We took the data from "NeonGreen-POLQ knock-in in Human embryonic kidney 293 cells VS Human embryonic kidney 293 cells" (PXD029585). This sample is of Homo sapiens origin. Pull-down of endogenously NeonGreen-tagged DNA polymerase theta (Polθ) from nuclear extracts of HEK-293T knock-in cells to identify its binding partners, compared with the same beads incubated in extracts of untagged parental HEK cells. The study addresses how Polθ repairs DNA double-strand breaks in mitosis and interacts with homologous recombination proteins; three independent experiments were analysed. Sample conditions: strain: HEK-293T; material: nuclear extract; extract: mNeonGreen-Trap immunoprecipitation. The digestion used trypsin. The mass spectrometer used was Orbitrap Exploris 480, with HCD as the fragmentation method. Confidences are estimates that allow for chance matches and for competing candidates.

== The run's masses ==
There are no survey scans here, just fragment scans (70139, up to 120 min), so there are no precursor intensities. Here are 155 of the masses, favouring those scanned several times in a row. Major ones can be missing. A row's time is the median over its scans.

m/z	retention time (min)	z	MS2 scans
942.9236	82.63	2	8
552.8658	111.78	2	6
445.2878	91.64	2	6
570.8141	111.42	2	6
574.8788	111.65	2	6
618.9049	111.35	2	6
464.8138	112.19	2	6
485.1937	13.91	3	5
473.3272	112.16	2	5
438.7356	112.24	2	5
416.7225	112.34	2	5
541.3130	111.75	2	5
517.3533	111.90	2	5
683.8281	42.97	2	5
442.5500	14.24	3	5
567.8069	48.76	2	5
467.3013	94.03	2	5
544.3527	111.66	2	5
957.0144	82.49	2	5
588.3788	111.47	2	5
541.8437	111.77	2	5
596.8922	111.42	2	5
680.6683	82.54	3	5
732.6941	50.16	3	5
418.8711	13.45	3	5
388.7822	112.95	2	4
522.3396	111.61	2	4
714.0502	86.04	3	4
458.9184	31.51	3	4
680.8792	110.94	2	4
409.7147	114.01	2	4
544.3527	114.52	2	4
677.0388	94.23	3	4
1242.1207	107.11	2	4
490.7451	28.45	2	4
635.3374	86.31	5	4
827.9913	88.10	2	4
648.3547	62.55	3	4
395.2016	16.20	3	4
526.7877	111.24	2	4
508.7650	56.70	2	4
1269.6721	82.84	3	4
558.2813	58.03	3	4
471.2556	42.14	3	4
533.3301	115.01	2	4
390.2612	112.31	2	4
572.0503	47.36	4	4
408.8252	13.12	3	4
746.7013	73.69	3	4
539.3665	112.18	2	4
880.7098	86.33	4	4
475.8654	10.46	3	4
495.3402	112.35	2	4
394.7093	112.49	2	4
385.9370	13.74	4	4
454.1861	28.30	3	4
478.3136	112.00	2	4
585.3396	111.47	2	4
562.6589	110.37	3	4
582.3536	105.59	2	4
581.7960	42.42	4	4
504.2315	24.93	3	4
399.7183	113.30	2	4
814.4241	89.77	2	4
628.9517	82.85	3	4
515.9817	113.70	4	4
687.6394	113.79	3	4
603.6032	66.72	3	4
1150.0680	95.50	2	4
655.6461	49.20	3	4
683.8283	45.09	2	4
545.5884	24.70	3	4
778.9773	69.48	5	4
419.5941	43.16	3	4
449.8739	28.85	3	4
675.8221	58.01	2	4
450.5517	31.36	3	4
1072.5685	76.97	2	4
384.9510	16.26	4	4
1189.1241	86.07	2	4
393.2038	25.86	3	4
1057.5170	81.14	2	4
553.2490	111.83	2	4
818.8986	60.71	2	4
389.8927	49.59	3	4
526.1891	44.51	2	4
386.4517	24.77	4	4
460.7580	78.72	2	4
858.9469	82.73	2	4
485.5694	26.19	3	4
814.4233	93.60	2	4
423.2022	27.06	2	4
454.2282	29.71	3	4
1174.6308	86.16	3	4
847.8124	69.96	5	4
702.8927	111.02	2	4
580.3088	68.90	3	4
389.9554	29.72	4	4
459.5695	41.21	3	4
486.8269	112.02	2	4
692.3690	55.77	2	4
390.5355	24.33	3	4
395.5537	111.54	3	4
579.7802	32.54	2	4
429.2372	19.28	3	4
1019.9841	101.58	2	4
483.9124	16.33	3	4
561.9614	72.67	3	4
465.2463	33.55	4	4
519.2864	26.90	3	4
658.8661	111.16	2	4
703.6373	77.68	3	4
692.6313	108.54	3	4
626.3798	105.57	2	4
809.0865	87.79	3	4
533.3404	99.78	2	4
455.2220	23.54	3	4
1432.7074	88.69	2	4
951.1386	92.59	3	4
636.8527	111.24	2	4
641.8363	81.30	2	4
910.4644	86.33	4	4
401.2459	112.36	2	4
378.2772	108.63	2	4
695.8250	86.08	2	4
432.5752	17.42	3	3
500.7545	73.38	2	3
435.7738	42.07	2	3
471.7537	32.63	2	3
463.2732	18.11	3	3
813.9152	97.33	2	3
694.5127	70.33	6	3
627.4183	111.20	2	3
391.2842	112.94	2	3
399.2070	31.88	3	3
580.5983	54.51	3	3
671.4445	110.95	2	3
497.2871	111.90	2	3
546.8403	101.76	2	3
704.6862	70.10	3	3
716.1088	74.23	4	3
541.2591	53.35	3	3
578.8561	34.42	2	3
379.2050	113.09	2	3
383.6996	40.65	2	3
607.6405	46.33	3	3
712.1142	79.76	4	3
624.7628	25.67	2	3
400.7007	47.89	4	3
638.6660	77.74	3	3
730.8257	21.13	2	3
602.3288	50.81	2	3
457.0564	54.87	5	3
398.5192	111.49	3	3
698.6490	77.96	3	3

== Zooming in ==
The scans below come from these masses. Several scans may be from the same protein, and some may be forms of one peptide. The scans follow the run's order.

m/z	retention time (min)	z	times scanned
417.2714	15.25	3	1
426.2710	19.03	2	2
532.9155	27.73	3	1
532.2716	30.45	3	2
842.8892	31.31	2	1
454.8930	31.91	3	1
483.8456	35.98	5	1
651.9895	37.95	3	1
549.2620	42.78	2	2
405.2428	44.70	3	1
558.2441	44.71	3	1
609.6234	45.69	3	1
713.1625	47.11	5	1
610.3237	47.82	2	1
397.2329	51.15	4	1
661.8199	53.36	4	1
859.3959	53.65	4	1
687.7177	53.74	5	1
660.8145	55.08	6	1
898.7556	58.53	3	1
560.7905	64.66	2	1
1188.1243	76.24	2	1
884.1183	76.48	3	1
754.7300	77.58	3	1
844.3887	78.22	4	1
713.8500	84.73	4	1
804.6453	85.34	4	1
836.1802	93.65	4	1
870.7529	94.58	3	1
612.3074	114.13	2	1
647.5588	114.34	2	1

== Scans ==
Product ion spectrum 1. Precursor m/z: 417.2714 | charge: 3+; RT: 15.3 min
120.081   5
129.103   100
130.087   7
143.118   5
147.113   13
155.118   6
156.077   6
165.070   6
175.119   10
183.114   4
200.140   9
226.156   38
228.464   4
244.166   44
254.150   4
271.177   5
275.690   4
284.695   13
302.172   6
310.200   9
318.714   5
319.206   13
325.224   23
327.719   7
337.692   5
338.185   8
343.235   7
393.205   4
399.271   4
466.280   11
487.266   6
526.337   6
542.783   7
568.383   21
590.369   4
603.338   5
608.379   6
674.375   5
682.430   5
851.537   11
Ion assignments: 129.103 y(1)-H2O, 244.166 y(2), 226.156 y(2)-H2O, 325.224 y(3)-H2O, 568.383 y(5), 284.695 y(5)²⁺, 147.113 y(1), 851.537 y(8), 200.140 b(2), 130.087 y(1)-NH3, 343.235 y(3), 608.379 internal-PSVPKV, 682.430 b(7), 271.177 b(3), 254.150 b(3)-NH3, 183.114 b(2)-NH3, 399.271 b(4)
First choice: KAAKPSVPKVPK (confident)
From: Histone H1.10 (H1-10, Q92522)

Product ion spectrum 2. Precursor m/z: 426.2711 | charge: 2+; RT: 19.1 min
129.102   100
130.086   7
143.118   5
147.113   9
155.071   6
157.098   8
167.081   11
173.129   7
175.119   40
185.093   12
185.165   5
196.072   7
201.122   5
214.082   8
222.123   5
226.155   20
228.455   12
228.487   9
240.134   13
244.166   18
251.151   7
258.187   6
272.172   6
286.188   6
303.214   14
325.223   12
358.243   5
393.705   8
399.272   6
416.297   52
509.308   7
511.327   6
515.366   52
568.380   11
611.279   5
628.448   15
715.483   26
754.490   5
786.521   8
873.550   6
Relative to scan 1, the neutral mass is about 398.26 Da lighter. Recurring here: scan 1's y(1), y(2) and y(5).
Ion assignments: 129.102 y(1)-H2O, 226.155 y(2)-H2O, 244.166 y(2), 325.223 y(3)-H2O, 185.093 b(2), 167.081 b(2)-H2O, 568.380 y(5), 147.113 y(1), 157.098 a(2), 130.086 y(1)-NH3, 509.308 b(5), 754.490 y(7)
First choice: PSVPKVPK (confident)
From: Histone H1.10 (H1-10, Q92522)

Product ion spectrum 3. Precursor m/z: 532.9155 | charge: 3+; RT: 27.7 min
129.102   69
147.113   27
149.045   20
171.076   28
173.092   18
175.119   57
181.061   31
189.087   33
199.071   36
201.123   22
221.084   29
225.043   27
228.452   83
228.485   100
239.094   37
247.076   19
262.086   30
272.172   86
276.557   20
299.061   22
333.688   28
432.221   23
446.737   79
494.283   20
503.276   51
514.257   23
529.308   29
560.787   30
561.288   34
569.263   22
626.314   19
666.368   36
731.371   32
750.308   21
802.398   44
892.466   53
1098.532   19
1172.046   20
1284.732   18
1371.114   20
Ion assignments: 272.172 y(2), 446.737 y(7)²⁺, 175.119 y(1), 892.466 y(7), 503.276 y(8)²⁺, 199.071 b(2)-H2O, 666.368 y(5), 561.288 y(9)²⁺+i, 189.087 a(2), 560.787 y(9)²⁺, 529.308 y(4), 333.688 y(5)²⁺, 626.314 y(10)²⁺
First choice: ESEMDLPEHKEPR (confident)
From: Cytoplasmic dynein 2 intermediate chain 1 (DYNC2I1, Q8WVS4)

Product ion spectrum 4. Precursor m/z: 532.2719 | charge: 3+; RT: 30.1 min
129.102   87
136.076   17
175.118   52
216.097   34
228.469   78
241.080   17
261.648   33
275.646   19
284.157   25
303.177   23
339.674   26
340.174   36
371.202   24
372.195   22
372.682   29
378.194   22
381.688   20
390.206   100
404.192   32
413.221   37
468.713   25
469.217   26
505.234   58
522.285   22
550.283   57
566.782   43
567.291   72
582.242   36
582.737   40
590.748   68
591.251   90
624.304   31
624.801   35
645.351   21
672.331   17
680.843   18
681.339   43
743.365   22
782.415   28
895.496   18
Ion assignments: 175.118 y(1), 216.097 b(2), 782.415 y(6), 645.351 y(5), 895.496 y(7)
First choice: SQVM(+15.99)THLHVIEER (fairly confident)
From: Amyloid beta precursor like protein 2 (APLP2, Q06481)

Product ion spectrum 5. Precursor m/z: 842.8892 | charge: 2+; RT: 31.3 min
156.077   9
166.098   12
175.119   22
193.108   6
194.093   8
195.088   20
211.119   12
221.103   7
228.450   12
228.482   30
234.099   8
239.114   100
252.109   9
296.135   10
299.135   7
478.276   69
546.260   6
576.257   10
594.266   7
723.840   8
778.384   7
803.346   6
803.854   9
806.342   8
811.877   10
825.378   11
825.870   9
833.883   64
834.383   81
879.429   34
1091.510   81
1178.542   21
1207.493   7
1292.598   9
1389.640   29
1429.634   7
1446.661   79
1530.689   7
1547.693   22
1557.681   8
Ion assignments: 239.114 b(2), 1091.510 y(10), 834.383 precursor-H2O²⁺+i, 1446.661 y(14), 478.276 y(4), 833.883 precursor-H2O²⁺, 879.429 y(8), 1389.640 y(13), 175.119 y(1), 1178.542 y(11), 211.119 a(2), 576.257 b(6)-H2O, 296.135 b(3), 806.342 b(8), 723.840 y(14)²⁺, 1207.493 b(12), 778.384 y(7), 1530.689 y(15)-NH3, 594.266 b(6), 221.103 b(2)-H2O, 299.135 internal-PNS, 1429.634 y(14)-NH3, 546.260 y(10)²⁺
First choice: HTGPNSPDTANDGFVR (confident)
From: Heterogeneous nuclear ribonucleoprotein H (HNRNPH1, P31943) (or a close relative)

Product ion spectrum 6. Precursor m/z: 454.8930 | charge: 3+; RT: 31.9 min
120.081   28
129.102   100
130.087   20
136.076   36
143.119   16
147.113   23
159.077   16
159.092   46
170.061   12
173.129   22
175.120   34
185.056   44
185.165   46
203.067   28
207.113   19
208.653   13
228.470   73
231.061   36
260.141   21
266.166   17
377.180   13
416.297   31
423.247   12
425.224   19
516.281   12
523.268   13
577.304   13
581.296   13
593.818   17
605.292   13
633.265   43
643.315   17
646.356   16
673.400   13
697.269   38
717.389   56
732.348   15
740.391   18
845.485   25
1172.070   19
Ion assignments: 129.102 y(1)-H2O, 717.389 y(6), 159.092 W immonium, 231.061 b(2), 416.297 y(3), 203.067 a(2), 845.485 y(7), 147.113 y(1), 130.087 y(1)-NH3, 266.166 y(4)²⁺, 646.356 y(5), 208.653 y(3)²⁺, 516.281 y(8)²⁺, 423.247 y(7)²⁺
First choice: DDTWKADDLRK (confident)
From: Cytoplasmic dynein 2 intermediate chain 1 (DYNC2I1, Q8WVS4)

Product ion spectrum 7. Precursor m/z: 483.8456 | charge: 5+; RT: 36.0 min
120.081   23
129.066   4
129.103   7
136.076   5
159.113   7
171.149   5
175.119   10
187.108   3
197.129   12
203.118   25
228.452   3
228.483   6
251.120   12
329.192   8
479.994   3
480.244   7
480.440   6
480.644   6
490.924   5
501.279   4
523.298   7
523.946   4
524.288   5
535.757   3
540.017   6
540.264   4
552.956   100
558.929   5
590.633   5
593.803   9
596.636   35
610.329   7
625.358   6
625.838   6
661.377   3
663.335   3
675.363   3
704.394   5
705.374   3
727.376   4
Ion assignments: 175.119 y(1), 523.298 y(4), 610.329 y(5), 480.244 precursor-H2O⁵⁺, 480.440 precursor-NH3⁵⁺, 625.358 y(10)²⁺, 480.644 precursor-NH3⁵⁺+i, 136.076 Y immonium, 704.394 y(12)²⁺
First choice: QIQEHEQDSALREQLSGYKR (fairly confident)
From: Serine/threonine-protein kinase TAO2 (TAOK2, Q9UL54)

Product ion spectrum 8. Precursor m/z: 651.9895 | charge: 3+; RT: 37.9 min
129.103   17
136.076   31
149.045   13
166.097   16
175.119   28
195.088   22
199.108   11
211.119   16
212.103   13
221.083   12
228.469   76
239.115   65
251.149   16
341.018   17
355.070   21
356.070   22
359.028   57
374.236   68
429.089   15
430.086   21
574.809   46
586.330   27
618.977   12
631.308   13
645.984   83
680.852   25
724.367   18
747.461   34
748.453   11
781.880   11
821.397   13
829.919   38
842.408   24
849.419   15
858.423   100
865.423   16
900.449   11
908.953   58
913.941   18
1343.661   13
Compared with scan 5, this peptide measures about 269.18 Da heavier. Shared peaks include scan 5's b(2) and y(1). Moved by the same mass, divided by the ion's charge: scan 5's y(4) to 747.461 (y(6) here), y(10)²⁺ to 680.852 (y(12)²⁺ here), y(14)²⁺ to 858.423 (y(16)²⁺ here).
Ion assignments: 858.423 y(16)²⁺, 645.984 precursor-H2O³⁺, 374.236 y(6)²⁺, 239.115 b(2), 908.953 y(17)²⁺, 574.809 y(10)²⁺, 829.919 y(15)²⁺, 747.461 y(6), 175.119 y(1), 680.852 y(12)²⁺, 724.367 y(13)²⁺, 211.119 a(2), 849.419 y(16)-H2O²⁺, 821.397 y(15)-NH3²⁺, 212.103 internal-PN, 1343.661 y(12)-NH3, 900.449 y(17)-NH3²⁺
First choice: HTGPNSPDTANDGFVRLR (fairly confident)
From: Heterogeneous nuclear ribonucleoprotein H (HNRNPH1, P31943) (or a close relative)

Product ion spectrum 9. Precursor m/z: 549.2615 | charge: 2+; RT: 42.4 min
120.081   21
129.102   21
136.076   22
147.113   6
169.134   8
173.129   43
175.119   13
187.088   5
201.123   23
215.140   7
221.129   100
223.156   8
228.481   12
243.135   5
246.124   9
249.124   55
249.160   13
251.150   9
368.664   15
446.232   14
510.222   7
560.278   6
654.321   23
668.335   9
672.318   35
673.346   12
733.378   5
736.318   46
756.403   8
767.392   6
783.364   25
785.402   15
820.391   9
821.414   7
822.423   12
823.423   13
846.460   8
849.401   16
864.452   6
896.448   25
Ion assignments: 221.129 a(2), 249.124 b(2), 736.318 y(6), 672.318 y(6)-CH4SO, 129.102 y(1)-H2O, 120.081 F immonium, 849.401 y(7), 785.402 y(7)-CH4SO, 368.664 y(6)²⁺, 510.222 y(4), 147.113 y(1)
First choice: TFLPEM(+15.99)SEK (confident)
From: NADH dehydrogenase [ubiquinone] 1 alpha subcomplex subunit 10, mitochondrial (NDUFA10, O95299)

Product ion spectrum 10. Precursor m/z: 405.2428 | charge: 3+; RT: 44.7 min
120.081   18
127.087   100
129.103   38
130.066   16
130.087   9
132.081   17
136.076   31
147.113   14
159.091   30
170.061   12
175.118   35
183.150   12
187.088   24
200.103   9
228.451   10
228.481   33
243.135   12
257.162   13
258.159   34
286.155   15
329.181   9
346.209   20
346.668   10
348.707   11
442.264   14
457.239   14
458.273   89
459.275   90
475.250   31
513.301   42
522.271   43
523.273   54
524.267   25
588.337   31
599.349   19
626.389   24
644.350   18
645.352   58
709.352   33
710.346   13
Ion assignments: 513.301 b(5), 129.103 y(1)-H2O, 475.250 y(4), 588.337 y(5), 626.389 b(6), 346.209 y(3), 286.155 y(5)-NH3²⁺, 442.264 b(4), 457.239 y(4)-H2O, 147.113 y(1), 257.162 y(2)-H2O, 329.181 y(3)-NH3, 130.087 y(1)-NH3
First choice: KELAALLEAQK (confident)
From: Serine/threonine-protein kinase TAO2 (TAOK2, Q9UL54)

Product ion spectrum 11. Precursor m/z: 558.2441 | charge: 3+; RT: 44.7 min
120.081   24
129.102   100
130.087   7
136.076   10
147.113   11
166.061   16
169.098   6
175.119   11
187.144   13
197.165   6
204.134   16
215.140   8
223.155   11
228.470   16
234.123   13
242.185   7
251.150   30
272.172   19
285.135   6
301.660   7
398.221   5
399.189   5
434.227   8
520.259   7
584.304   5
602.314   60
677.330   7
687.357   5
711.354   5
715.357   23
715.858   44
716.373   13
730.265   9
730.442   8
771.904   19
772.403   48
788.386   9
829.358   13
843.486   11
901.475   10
Ion assignments: 129.102 y(1)-H2O, 120.081 F immonium, 147.113 y(1), 130.087 y(1)-NH3, 677.330 y(6)
First choice: EM(+15.99)QDLSEFCSDKPK (tentative)
From: PAT complex subunit CCDC47 (CCDC47, Q96A33), if the peptide is right

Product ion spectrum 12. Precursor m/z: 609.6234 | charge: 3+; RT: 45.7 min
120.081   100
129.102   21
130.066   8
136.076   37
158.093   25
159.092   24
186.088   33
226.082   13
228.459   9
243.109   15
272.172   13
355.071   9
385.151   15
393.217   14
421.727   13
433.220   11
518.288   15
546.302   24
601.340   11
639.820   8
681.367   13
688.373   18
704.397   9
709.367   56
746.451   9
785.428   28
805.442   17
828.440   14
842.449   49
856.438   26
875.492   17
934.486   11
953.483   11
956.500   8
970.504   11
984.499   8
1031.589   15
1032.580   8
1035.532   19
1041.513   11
Ion assignments: 120.081 F immonium, 159.092 W immonium, 129.102 y(1)-H2O, 1035.532 y(9), 805.442 y(7), 226.082 b(2)-H2O, 934.486 y(8), 704.397 y(6), 639.820 y(11)²⁺
First choice: ENGFTGWTETSVKENK (fairly confident)
From: Ras-related protein Rab-7L1 (RAB29, O14966)
Likely co-fragmented peptide: RFELYFQGPSSNKPR, 3+, precursor 609.32. Ions: 272.172 y(2), 433.220 b(3), 546.302 b(4), 601.340 y(5), 688.373 y(6), 709.367 b(5), 785.428 y(7), 842.449 y(8), 856.438 b(6), 970.504 y(9), 984.499 b(7), 1041.513 b(8)

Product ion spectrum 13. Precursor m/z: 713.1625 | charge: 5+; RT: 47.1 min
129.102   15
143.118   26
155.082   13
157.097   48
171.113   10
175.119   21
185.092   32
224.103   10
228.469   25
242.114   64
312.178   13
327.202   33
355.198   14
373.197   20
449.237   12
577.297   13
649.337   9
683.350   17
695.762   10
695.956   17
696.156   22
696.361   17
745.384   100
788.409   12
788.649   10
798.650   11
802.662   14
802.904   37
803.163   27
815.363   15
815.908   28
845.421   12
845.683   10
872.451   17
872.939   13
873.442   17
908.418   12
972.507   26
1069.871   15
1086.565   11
Ion assignments: 745.384 y(6), 242.114 b(3), 157.097 a(2), 327.202 a(4), 185.092 b(2), 815.908 y(13)²⁺, 143.118 internal-GL-CO, 972.507 y(16)²⁺, 175.119 y(1), 373.197 y(6)²⁺, 683.350 y(11)²⁺, 873.442 y(7), 872.451 y(14)²⁺, 1069.871 y(30)³⁺, 355.198 b(4), 577.297 y(4), 155.082 internal-PG, 312.178 y(2), 449.237 y(3), 1086.565 y(18)²⁺, 224.103 b(3)-H2O, 171.113 internal-GL
First choice: SPGLGGGEGGSHGVIQDLSILHQHVQQQPAQHHR (fairly confident)
From: Zinc finger protein 281 (ZNF281, Q9Y2X9)

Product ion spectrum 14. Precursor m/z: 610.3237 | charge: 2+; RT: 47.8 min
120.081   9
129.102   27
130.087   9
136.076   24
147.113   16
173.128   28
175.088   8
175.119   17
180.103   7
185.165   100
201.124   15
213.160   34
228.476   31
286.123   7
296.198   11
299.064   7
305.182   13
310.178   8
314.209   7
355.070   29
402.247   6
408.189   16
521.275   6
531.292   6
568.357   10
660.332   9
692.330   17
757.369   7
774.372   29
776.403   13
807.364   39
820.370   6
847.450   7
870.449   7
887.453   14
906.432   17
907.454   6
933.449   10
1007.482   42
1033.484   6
Ion assignments: 185.165 a(2), 1007.482 y(10), 807.364 y(8), 213.160 b(2), 173.128 internal-TV-CO, 129.102 y(1)-H2O, 692.330 y(7), 906.432 y(9), 147.113 y(1), 408.189 y(4), 201.124 internal-TV, 305.182 y(3), 296.198 b(3)-H2O, 130.087 y(1)-NH3, 314.209 b(3), 521.275 y(5)
First choice: VITVDGNICTGK (confident)
From: NADH dehydrogenase [ubiquinone] 1 alpha subcomplex subunit 10, mitochondrial (NDUFA10, O95299)

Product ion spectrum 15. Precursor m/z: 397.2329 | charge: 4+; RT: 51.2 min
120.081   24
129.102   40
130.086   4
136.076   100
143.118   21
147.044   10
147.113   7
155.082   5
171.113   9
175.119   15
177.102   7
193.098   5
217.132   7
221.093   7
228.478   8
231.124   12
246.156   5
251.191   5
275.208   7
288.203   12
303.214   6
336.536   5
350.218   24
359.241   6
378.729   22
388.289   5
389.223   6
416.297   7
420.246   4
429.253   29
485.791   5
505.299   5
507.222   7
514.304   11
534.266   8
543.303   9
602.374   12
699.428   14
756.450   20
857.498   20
Ion assignments: 129.102 y(1)-H2O, 120.081 F immonium, 534.266 b(9)-H2O²⁺, 275.208 y(2), 147.113 y(1), 336.536 y(8)³⁺, 388.289 y(3), 251.191 y(4)²⁺, 130.086 y(1)-NH3
First choice: EALKHPFFDLLKK (fairly confident)
From: Dual specificity protein kinase CLK1 (CLK1, P49759)
Likely co-fragmented peptide: YGLTGPWIKR, 3+, precursor 397.56. Ions: 175.119 y(1), 221.093 b(2), 303.214 y(2), 416.297 y(3), 602.374 y(4), 699.428 y(5), 756.450 y(6), 857.498 y(7)

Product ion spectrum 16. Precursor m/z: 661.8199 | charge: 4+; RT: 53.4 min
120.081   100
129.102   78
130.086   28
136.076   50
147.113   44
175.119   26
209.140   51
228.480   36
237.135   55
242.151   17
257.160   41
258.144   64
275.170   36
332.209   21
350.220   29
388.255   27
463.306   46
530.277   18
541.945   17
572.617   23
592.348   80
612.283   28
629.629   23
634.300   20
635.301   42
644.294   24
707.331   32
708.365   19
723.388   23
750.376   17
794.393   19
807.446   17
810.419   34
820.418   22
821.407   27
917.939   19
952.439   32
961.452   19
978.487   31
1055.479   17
Ion assignments: 120.081 F immonium, 592.348 y(5), 129.102 y(1)-H2O, 258.144 y(2)-NH3, 237.135 b(2), 209.140 a(2), 463.306 b(4), 147.113 y(1), 257.160 y(2)-H2O, 275.170 y(2), 810.419 y(7), 952.439 b(17)-H2O²⁺, 350.220 b(3), 612.283 b(16)³⁺, 130.086 y(1)-NH3, 388.255 y(3), 723.388 y(6), 332.209 b(3)-H2O, 961.452 b(17)²⁺, 917.939 b(16)²⁺, 242.151 internal-IQ, 1055.479 b(19)²⁺, 750.376 b(13)-NH3²⁺
First choice: HVLIHT(-18.01)GERP(+15.99)FQCSQCSMGFIQK (doubtful); or HVLIHT(-18.01)GERPFQCSQCSM(+15.99)GFIQK (doubtful); or HVLIHTGERPFQCS(-18.01)QCSM(+15.99)GFIQK (doubtful); or HVLIHTGE(-18.01)RPFQCSQCSM(+15.99)GFIQK (doubtful)
The fragments leave the site open.
From: Zinc finger protein 281 (ZNF281, Q9Y2X9), if the peptide is right

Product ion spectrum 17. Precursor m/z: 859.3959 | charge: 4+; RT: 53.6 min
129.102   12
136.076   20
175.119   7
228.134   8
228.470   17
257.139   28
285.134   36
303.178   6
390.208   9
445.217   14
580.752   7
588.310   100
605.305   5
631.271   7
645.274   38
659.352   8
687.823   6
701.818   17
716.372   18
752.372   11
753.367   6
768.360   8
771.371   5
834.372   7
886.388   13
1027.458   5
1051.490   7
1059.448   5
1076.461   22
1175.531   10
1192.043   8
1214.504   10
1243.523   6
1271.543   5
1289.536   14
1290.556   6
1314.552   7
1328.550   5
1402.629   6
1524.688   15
Ion assignments: 285.134 b(2), 257.139 a(2), 136.076 Y immonium, 1524.688 y(14), 445.217 b(8)²⁺, 129.102 y(1)-H2O, 752.372 b(7), 1192.043 y(23)²⁺, 768.360 b(14)-H2O²⁺, 1314.552 y(12), 1243.523 y(11), 605.305 internal-PEAGIH, 1027.458 y(9)
First choice: HFPEAGIHYPDSTTGDGKPLATDYNGNCSLEK (fairly confident)
From: NADH dehydrogenase [ubiquinone] 1 alpha subcomplex subunit 10, mitochondrial (NDUFA10, O95299)

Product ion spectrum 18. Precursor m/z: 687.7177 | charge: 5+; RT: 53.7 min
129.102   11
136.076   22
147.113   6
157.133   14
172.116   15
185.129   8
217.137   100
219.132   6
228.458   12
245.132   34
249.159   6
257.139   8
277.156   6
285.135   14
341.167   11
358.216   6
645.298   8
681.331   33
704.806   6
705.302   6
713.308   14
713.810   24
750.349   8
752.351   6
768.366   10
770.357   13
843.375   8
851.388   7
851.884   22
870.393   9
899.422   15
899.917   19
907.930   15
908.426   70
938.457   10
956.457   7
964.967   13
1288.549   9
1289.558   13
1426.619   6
Ion assignments: 136.076 Y immonium, 285.135 b(2), 129.102 y(1)-H2O, 257.139 a(2), 750.349 y(7), 147.113 y(1)
First choice: HFPEAGIHYPDSTTGDGKPLATDYNGNCSLEK (tentative)
From: NADH dehydrogenase [ubiquinone] 1 alpha subcomplex subunit 10, mitochondrial (NDUFA10, O95299), if the peptide is right

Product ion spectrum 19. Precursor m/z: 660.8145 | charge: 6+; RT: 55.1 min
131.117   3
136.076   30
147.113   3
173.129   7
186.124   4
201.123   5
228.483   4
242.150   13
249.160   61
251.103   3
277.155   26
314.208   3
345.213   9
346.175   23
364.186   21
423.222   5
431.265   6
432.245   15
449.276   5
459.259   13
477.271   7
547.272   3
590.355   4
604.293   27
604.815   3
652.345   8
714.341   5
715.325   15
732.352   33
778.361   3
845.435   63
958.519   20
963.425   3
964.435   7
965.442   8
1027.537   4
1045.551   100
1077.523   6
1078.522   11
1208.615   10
Ion assignments: 845.435 y(6), 732.352 y(5), 136.076 Y immonium, 604.293 y(4), 958.519 y(7), 715.325 y(5)-NH3, 714.341 y(5)-H2O, 423.222 y(6)²⁺
First choice: EMLRMGIHIPEKDASWELEEN(+0.98)AYQELLQHYER picked at isotope +1 (tentative); or EMLRMGIHIPEKDASWELEENAYQELLQHYER picked at isotope +2 (doubtful); or EMLRMGIHIPEKDASWELEENAYQ(+0.98)ELLQHYER picked at isotope +1 (doubtful)
Deamidation and a 13C precursor both add about 1 Da.
From: G2/M phase-specific E3 ubiquitin-protein ligase (G2E3, Q7L622), if the peptide is right

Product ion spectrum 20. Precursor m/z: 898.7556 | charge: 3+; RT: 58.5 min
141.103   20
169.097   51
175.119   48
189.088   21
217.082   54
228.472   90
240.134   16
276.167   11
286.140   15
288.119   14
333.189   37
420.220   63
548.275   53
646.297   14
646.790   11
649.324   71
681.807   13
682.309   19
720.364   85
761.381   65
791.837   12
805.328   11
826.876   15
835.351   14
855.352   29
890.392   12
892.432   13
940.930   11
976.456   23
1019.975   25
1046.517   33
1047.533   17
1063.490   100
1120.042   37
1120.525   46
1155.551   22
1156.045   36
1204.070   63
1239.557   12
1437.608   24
Ion assignments: 1063.490 y(20)²⁺, 761.381 y(7), 1204.070 y(23)²⁺, 217.082 b(2), 175.119 y(1), 1120.042 y(21)²⁺, 1156.045 y(22)²⁺+i, 1019.975 y(19)²⁺, 976.456 y(18)²⁺, 1155.551 y(22)²⁺, 189.088 a(2), 240.134 internal-APA, 826.876 y(15)²⁺, 288.119 b(3), 940.930 y(17)²⁺
First choice: SEAPAISSAIDRGDTETTMPSISSDR (fairly confident)
From: LIM/homeobox protein Lhx2 (LHX2, P50458)

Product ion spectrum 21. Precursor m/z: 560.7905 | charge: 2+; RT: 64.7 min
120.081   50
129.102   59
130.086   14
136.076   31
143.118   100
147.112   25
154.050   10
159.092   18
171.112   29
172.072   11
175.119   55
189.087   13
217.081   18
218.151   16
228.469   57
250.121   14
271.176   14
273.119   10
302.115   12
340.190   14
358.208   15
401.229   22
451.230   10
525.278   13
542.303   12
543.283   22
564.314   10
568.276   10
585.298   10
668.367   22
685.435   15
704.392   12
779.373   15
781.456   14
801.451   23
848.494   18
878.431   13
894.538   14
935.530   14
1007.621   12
Ion assignments: 129.102 y(1)-H2O, 147.112 y(1), 801.451 y(7), 401.229 y(7)²⁺, 250.121 y(2), 130.086 y(1)-NH3, 302.115 b(3)-H2O, 704.392 y(6)
First choice: MSTPIEVLCK (fairly confident)
From: Casein kinase I isoform epsilon (CSNK1E, P49674) (or a close relative)
Likely co-fragmented peptide: AVSEGNLLLLHEALAK, 3+, precursor 559.99. Ions: 171.112 b(2), 218.151 y(2), 668.367 y(6), 781.456 y(7), 894.538 y(8), 1007.621 y(9)

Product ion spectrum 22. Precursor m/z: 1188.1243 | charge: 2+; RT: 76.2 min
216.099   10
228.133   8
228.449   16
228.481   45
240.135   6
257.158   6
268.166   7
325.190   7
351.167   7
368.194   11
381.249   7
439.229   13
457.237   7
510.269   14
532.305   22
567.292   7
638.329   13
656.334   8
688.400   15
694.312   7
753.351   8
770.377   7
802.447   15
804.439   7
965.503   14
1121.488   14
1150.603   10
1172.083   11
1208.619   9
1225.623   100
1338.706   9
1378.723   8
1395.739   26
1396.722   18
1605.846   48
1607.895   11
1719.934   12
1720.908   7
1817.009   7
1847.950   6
Ion assignments: 1225.623 y(11), 1605.846 y(15), 1395.739 y(13), 532.305 y(5), 688.400 y(7), 802.447 y(8), 510.269 b(7)-H2O, 965.503 y(9), 638.329 b(9)-H2O, 439.229 b(6)-H2O, 1719.934 y(16), 368.194 b(5)-H2O, 1150.603 b(14), 216.099 b(3), 1338.706 y(12), 753.351 b(10)-NH3, 228.133 internal-VQ, 656.334 b(9), 1378.723 y(13)-NH3, 770.377 b(10), 567.292 b(8)-H2O, 381.249 internal-PLGL, 457.237 b(6), 268.166 internal-PLG, 1847.950 y(18), 257.158 y(2)-H2O
First choice: SAGLGAAGANPLGLPYYNGVGTVQK (confident)
From: LIM/homeobox protein Lhx2 (LHX2, P50458)

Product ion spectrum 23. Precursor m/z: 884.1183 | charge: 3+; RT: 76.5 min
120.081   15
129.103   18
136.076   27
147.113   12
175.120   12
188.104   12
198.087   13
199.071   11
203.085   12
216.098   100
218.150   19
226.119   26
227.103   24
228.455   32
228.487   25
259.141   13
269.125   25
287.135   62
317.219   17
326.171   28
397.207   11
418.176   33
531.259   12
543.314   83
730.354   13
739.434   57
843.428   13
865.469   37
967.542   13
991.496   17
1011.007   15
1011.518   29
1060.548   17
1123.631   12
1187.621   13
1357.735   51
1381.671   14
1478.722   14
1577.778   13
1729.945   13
Ion assignments: 216.098 b(2), 543.314 y(5), 287.135 b(3), 739.434 y(7), 1357.735 y(13), 865.469 y(16)²⁺, 418.176 b(4), 326.171 internal-IDP, 226.119 internal-PQ, 269.125 b(3)-H2O, 227.103 internal-PE, 218.150 y(2), 129.103 y(1)-H2O, 1060.548 y(20)²⁺, 317.219 y(3), 120.081 F immonium, 1011.007 y(19)²⁺, 198.087 b(2)-H2O, 259.141 a(3), 1729.945 y(16), 967.542 y(9), 147.113 y(1), 531.259 b(5), 1123.631 y(11), 203.085 internal-AM, 188.104 a(2), 397.207 internal-PEVA, 199.071 b(2)-NH3
First choice: NTAMLVCSTPQFPHGVIDPVPEVAK (confident)
From: Sphingosine-1-phosphate lyase 1 (SGPL1, O95470)

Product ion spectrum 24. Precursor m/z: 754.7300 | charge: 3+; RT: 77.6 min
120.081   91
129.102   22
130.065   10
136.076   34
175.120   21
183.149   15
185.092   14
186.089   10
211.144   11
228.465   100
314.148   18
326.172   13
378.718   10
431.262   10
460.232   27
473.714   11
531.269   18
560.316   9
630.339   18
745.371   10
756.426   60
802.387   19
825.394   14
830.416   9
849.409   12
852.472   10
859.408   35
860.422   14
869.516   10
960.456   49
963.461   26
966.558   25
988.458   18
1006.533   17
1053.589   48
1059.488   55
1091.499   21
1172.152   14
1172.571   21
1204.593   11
Ion assignments: 120.081 F immonium, 756.426 y(7), 1053.589 y(10), 136.076 Y immonium, 963.461 b(8), 966.558 y(9), 129.102 y(1)-H2O, 326.172 internal-LPD, 849.409 b(7), 473.714 b(8)-NH3²⁺, 869.516 y(8), 852.472 y(8)-NH3, 431.262 y(4), 378.718 y(7)²⁺, 745.371 b(13)-NH3²⁺
First choice: NTDKNYLNFVSPLPDIVGQK (fairly confident)
From: Zinc finger protein 281 (ZNF281, Q9Y2X9)

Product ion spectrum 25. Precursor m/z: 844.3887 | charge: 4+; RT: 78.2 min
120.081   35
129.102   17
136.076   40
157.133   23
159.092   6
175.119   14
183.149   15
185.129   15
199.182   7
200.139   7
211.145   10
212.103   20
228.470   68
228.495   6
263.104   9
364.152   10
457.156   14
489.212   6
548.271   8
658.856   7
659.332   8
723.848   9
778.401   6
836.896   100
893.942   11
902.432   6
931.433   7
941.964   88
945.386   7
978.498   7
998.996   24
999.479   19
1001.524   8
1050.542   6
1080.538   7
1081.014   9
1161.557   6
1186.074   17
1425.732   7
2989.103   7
Ion assignments: 836.896 y(15)²⁺, 941.964 y(17)²⁺, 136.076 Y immonium, 120.081 F immonium, 998.996 y(18)²⁺, 157.133 a(2), 212.103 internal-PN, 1186.074 y(21)²⁺, 185.129 b(2), 183.149 internal-PL-CO, 457.156 internal-PDED, 175.119 y(1), 211.145 internal-PL, 364.152 internal-FDT, 263.104 internal-FD, 723.848 y(13)²⁺, 548.271 b(5), 659.332 y(12)²⁺, 1080.538 y(19)²⁺, 159.092 W immonium, 489.212 internal-PNYN, 1161.557 y(11)
First choice: AIFDTPDEDPNYNPLPEERPGGFAWGEGQR (fairly confident)
From: Derlin-2 (DERL2, Q9GZP9)

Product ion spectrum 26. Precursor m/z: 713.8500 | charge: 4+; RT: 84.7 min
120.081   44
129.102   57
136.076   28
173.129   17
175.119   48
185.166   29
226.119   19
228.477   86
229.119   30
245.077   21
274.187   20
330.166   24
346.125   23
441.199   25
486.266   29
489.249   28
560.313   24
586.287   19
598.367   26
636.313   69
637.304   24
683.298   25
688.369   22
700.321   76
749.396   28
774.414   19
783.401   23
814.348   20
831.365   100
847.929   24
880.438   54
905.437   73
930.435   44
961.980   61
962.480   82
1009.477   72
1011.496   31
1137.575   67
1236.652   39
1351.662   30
Ion assignments: 831.365 b(7), 962.480 y(16)²⁺+i, 700.321 b(6), 905.437 y(15)²⁺, 1009.477 y(8), 636.313 y(5), 1137.575 y(9), 961.980 y(16)²⁺, 880.438 y(7), 175.119 y(1), 930.435 b(8), 120.081 F immonium, 1236.652 y(10), 1011.496 y(17)²⁺, 229.119 internal-ID, 1351.662 y(11), 749.396 y(6), 489.249 y(4), 683.298 b(6)-NH3, 330.166 internal-TLD, 847.929 y(14)²⁺, 783.401 y(13)²⁺, 346.125 internal-DET, 245.077 internal-DE, 814.348 b(7)-NH3, 586.287 b(5), 226.119 b(2)-NH3
First choice: NKVDENMVIDETLDVKEMIFNAER (confident)
From: Amyloid beta precursor like protein 2 (APLP2, Q06481)

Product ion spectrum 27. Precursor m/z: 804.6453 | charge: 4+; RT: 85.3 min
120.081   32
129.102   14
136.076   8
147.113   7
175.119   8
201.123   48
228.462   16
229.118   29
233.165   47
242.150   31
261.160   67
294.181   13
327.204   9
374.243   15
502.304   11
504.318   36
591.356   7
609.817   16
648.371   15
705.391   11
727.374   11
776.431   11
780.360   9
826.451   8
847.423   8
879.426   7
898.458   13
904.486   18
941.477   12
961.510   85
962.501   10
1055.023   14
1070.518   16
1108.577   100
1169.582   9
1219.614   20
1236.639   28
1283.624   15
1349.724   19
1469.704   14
Ion assignments: 201.123 a(2), 120.081 F immonium, 229.118 b(2), 1070.518 y(8), 1283.624 y(10), 1055.023 y(17)²⁺, 1469.704 y(11), 898.458 y(14)²⁺, 941.477 y(7), 727.374 y(5), 1169.582 y(9), 327.204 internal-PTK, 826.451 y(6), 136.076 Y immonium, 175.119 y(1)
First choice: DLVGMGHHFLPSEPTKWNVEDVYEFIR (fairly confident)
From: Polyhomeotic-like protein 2 (PHC2, Q8IXK0)

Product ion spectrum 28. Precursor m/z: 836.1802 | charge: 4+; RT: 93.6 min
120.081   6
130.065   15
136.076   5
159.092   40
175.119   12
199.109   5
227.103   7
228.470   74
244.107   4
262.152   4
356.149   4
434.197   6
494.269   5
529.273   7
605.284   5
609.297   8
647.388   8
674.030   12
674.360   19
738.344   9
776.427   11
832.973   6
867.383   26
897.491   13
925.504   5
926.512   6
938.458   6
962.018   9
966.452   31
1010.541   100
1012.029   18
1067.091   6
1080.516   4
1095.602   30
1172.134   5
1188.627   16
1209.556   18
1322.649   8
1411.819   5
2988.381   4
Ion assignments: 1010.541 y(17)²⁺, 159.092 W immonium, 966.452 b(9), 1095.602 y(19)²⁺, 867.383 b(8), 674.360 y(17)³⁺+i, 1209.556 b(11), 1188.627 y(20)²⁺, 897.491 y(15)²⁺, 175.119 y(1), 674.030 y(17)³⁺, 776.427 y(13)²⁺, 738.344 b(7), 962.018 y(16)²⁺, 647.388 y(11)²⁺, 1322.649 b(12), 609.297 b(6), 529.273 y(4), 227.103 internal-PE, 434.197 b(8)²⁺, 1067.091 y(18)²⁺, 832.973 y(14)²⁺, 938.458 a(9), 926.512 y(8)+i, 605.284 b(11)²⁺, 199.109 internal-PE-CO, 925.504 y(8), 494.269 b(5), 356.149 internal-PEE, 244.107 internal-WG
First choice: HGSLVDEEVWGLPEEIEELRVPSLVPQER (confident)
From: Serine/threonine-protein kinase TAO2 (TAOK2, Q9UL54)

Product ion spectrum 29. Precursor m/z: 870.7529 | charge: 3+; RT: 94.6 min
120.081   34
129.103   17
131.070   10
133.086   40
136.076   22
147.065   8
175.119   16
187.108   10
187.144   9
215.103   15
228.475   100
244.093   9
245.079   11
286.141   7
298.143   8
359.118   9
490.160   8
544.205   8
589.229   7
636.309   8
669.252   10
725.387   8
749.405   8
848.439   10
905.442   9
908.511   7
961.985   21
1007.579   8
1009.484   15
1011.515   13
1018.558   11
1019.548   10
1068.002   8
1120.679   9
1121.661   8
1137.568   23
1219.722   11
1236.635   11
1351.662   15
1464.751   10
Relative to scan 26, the neutral mass is about 242.13 Da lighter. The peaks in common include that scan's y(6), y(8), y(9), y(10), y(11), y(15)²⁺, y(16)²⁺ and y(17)²⁺. Moved by the same mass: that scan's b(7) to 589.229 (b(5) here).
Ion assignments: 120.081 F immonium, 1137.568 y(9), 961.985 y(16)²⁺, 175.119 y(1), 1009.484 y(8), 1351.662 y(11), 215.103 b(2), 1011.515 y(17)²⁺, 1236.635 y(10), 1464.751 y(12), 187.108 a(2), 359.118 internal-DEN, 905.442 y(15)²⁺, 636.309 y(5), 749.405 y(6), 490.160 internal-DENM, 589.229 b(5)
First choice: VDENMVIDETLDVKEMIFNAER (confident)
From: Amyloid beta precursor like protein 2 (APLP2, Q06481)

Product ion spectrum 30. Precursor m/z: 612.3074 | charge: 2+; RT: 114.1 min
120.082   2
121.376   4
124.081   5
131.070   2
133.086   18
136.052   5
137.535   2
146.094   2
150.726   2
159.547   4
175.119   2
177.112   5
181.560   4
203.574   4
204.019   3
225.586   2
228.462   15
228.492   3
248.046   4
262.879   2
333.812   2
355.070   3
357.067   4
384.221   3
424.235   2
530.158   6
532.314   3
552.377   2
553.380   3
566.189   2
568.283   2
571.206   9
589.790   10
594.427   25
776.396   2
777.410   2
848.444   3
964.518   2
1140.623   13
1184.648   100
Ion assignments: nothing assigned
First choice: unassigned

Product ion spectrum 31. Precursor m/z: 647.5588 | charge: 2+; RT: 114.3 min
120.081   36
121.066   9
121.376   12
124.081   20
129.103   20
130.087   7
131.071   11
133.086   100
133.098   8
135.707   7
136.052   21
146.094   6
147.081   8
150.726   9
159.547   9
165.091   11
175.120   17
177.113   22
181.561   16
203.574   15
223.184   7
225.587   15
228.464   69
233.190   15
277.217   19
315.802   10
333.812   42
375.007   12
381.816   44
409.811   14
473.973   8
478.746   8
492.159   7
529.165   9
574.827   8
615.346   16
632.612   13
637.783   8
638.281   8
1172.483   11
Ion assignments: nothing assigned
First choice: not identified

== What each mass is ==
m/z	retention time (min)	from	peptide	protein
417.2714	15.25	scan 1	KAAKPSVPKVPK	H1-10
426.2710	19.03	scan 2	PSVPKVPK	H1-10
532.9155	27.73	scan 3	ESEMDLPEHKEPR	DYNC2I1
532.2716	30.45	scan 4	SQVM(+15.99)THLHVIEER	APLP2
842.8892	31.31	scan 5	HTGPNSPDTANDGFVR	HNRNPH1 (or a close relative)
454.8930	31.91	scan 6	DDTWKADDLRK	DYNC2I1
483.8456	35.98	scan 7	QIQEHEQDSALREQLSGYKR	TAOK2
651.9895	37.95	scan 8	HTGPNSPDTANDGFVRLR	HNRNPH1 (or a close relative)
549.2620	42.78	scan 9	TFLPEM(+15.99)SEK	NDUFA10
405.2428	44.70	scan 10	KELAALLEAQK	TAOK2
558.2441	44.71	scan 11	EM(+15.99)QDLSEFCSDKPK (uncertain)	CCDC47, if the peptide is right
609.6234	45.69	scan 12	ENGFTGWTETSVKENK	RAB29
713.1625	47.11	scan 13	SPGLGGGEGGSHGVIQDLSILHQHVQQQPAQHHR	ZNF281
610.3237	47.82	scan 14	VITVDGNICTGK	NDUFA10
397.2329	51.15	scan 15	EALKHPFFDLLKK	CLK1
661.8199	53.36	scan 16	HVLIHT(-18.01)GERP(+15.99)FQCSQCSMGFIQK (only a guess)	ZNF281, if the peptide is right
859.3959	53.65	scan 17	HFPEAGIHYPDSTTGDGKPLATDYNGNCSLEK	NDUFA10
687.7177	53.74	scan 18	HFPEAGIHYPDSTTGDGKPLATDYNGNCSLEK (uncertain)	NDUFA10, if the peptide is right
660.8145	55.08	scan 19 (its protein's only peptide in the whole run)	EMLRMGIHIPEKDASWELEEN(+0.98)AYQELLQHYER picked at isotope +1 (only a guess)	G2E3, if the peptide is right (rests on one peptide)
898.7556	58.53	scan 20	SEAPAISSAIDRGDTETTMPSISSDR	LHX2
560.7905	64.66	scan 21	MSTPIEVLCK	CSNK1E (or a close relative)
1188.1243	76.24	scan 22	SAGLGAAGANPLGLPYYNGVGTVQK	LHX2
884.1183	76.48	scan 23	NTAMLVCSTPQFPHGVIDPVPEVAK	SGPL1
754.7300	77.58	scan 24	NTDKNYLNFVSPLPDIVGQK	ZNF281
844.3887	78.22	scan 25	AIFDTPDEDPNYNPLPEERPGGFAWGEGQR	DERL2
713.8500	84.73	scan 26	NKVDENMVIDETLDVKEMIFNAER	APLP2
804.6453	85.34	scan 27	DLVGMGHHFLPSEPTKWNVEDVYEFIR	PHC2
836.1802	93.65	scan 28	HGSLVDEEVWGLPEEIEELRVPSLVPQER	TAOK2
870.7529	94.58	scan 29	VDENMVIDETLDVKEMIFNAER	APLP2
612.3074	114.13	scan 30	not assigned	-
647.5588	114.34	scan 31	not assigned	-

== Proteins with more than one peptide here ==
- Scans 1 and 2: 2 peptides of Histone H1.10 (H1-10, Q92522). These scans cover residues 199-210 of its 213 residues.
- Scans 3 and 6: 2 peptides of Cytoplasmic dynein 2 intermediate chain 1 (DYNC2I1, Q8WVS4). These scans cover residues 10-20 and 44-56 of its 1066 residues.
- Scans 4, 26 and 29: 3 peptides of Amyloid beta precursor like protein 2 (APLP2, Q06481). These scans cover residues 527-539 and 647-670 of its 763 residues.
- Scans 5 and 8: 2 peptides of Heterogeneous nuclear ribonucleoprotein H (HNRNPH1, P31943). These scans cover residues 99-116 of its 449 residues. Each could also come from a close relative.
- Scans 7, 10 and 28: 3 peptides of Serine/threonine-protein kinase TAO2 (TAOK2, Q9UL54). These scans cover residues 478-497, 574-584 and 831-859 of its 1235 residues.
- Scans 9, 14 and 17: 3 peptides of NADH dehydrogenase [ubiquinone] 1 alpha subcomplex subunit 10, mitochondrial (NDUFA10, O95299). These scans cover residues 59-70, 85-116 and 244-252 of its 355 residues. Scan 18 may belong here too.
- Scans 13 and 24: 2 peptides of Zinc finger protein 281 (ZNF281, Q9Y2X9). These scans cover residues 160-193 and 474-493 of its 895 residues. Scan 16 may belong here too.
- Scans 20 and 22: 2 peptides of LIM/homeobox protein Lhx2 (LHX2, P50458). These scans cover residues 24-49 and 198-222 of its 406 residues.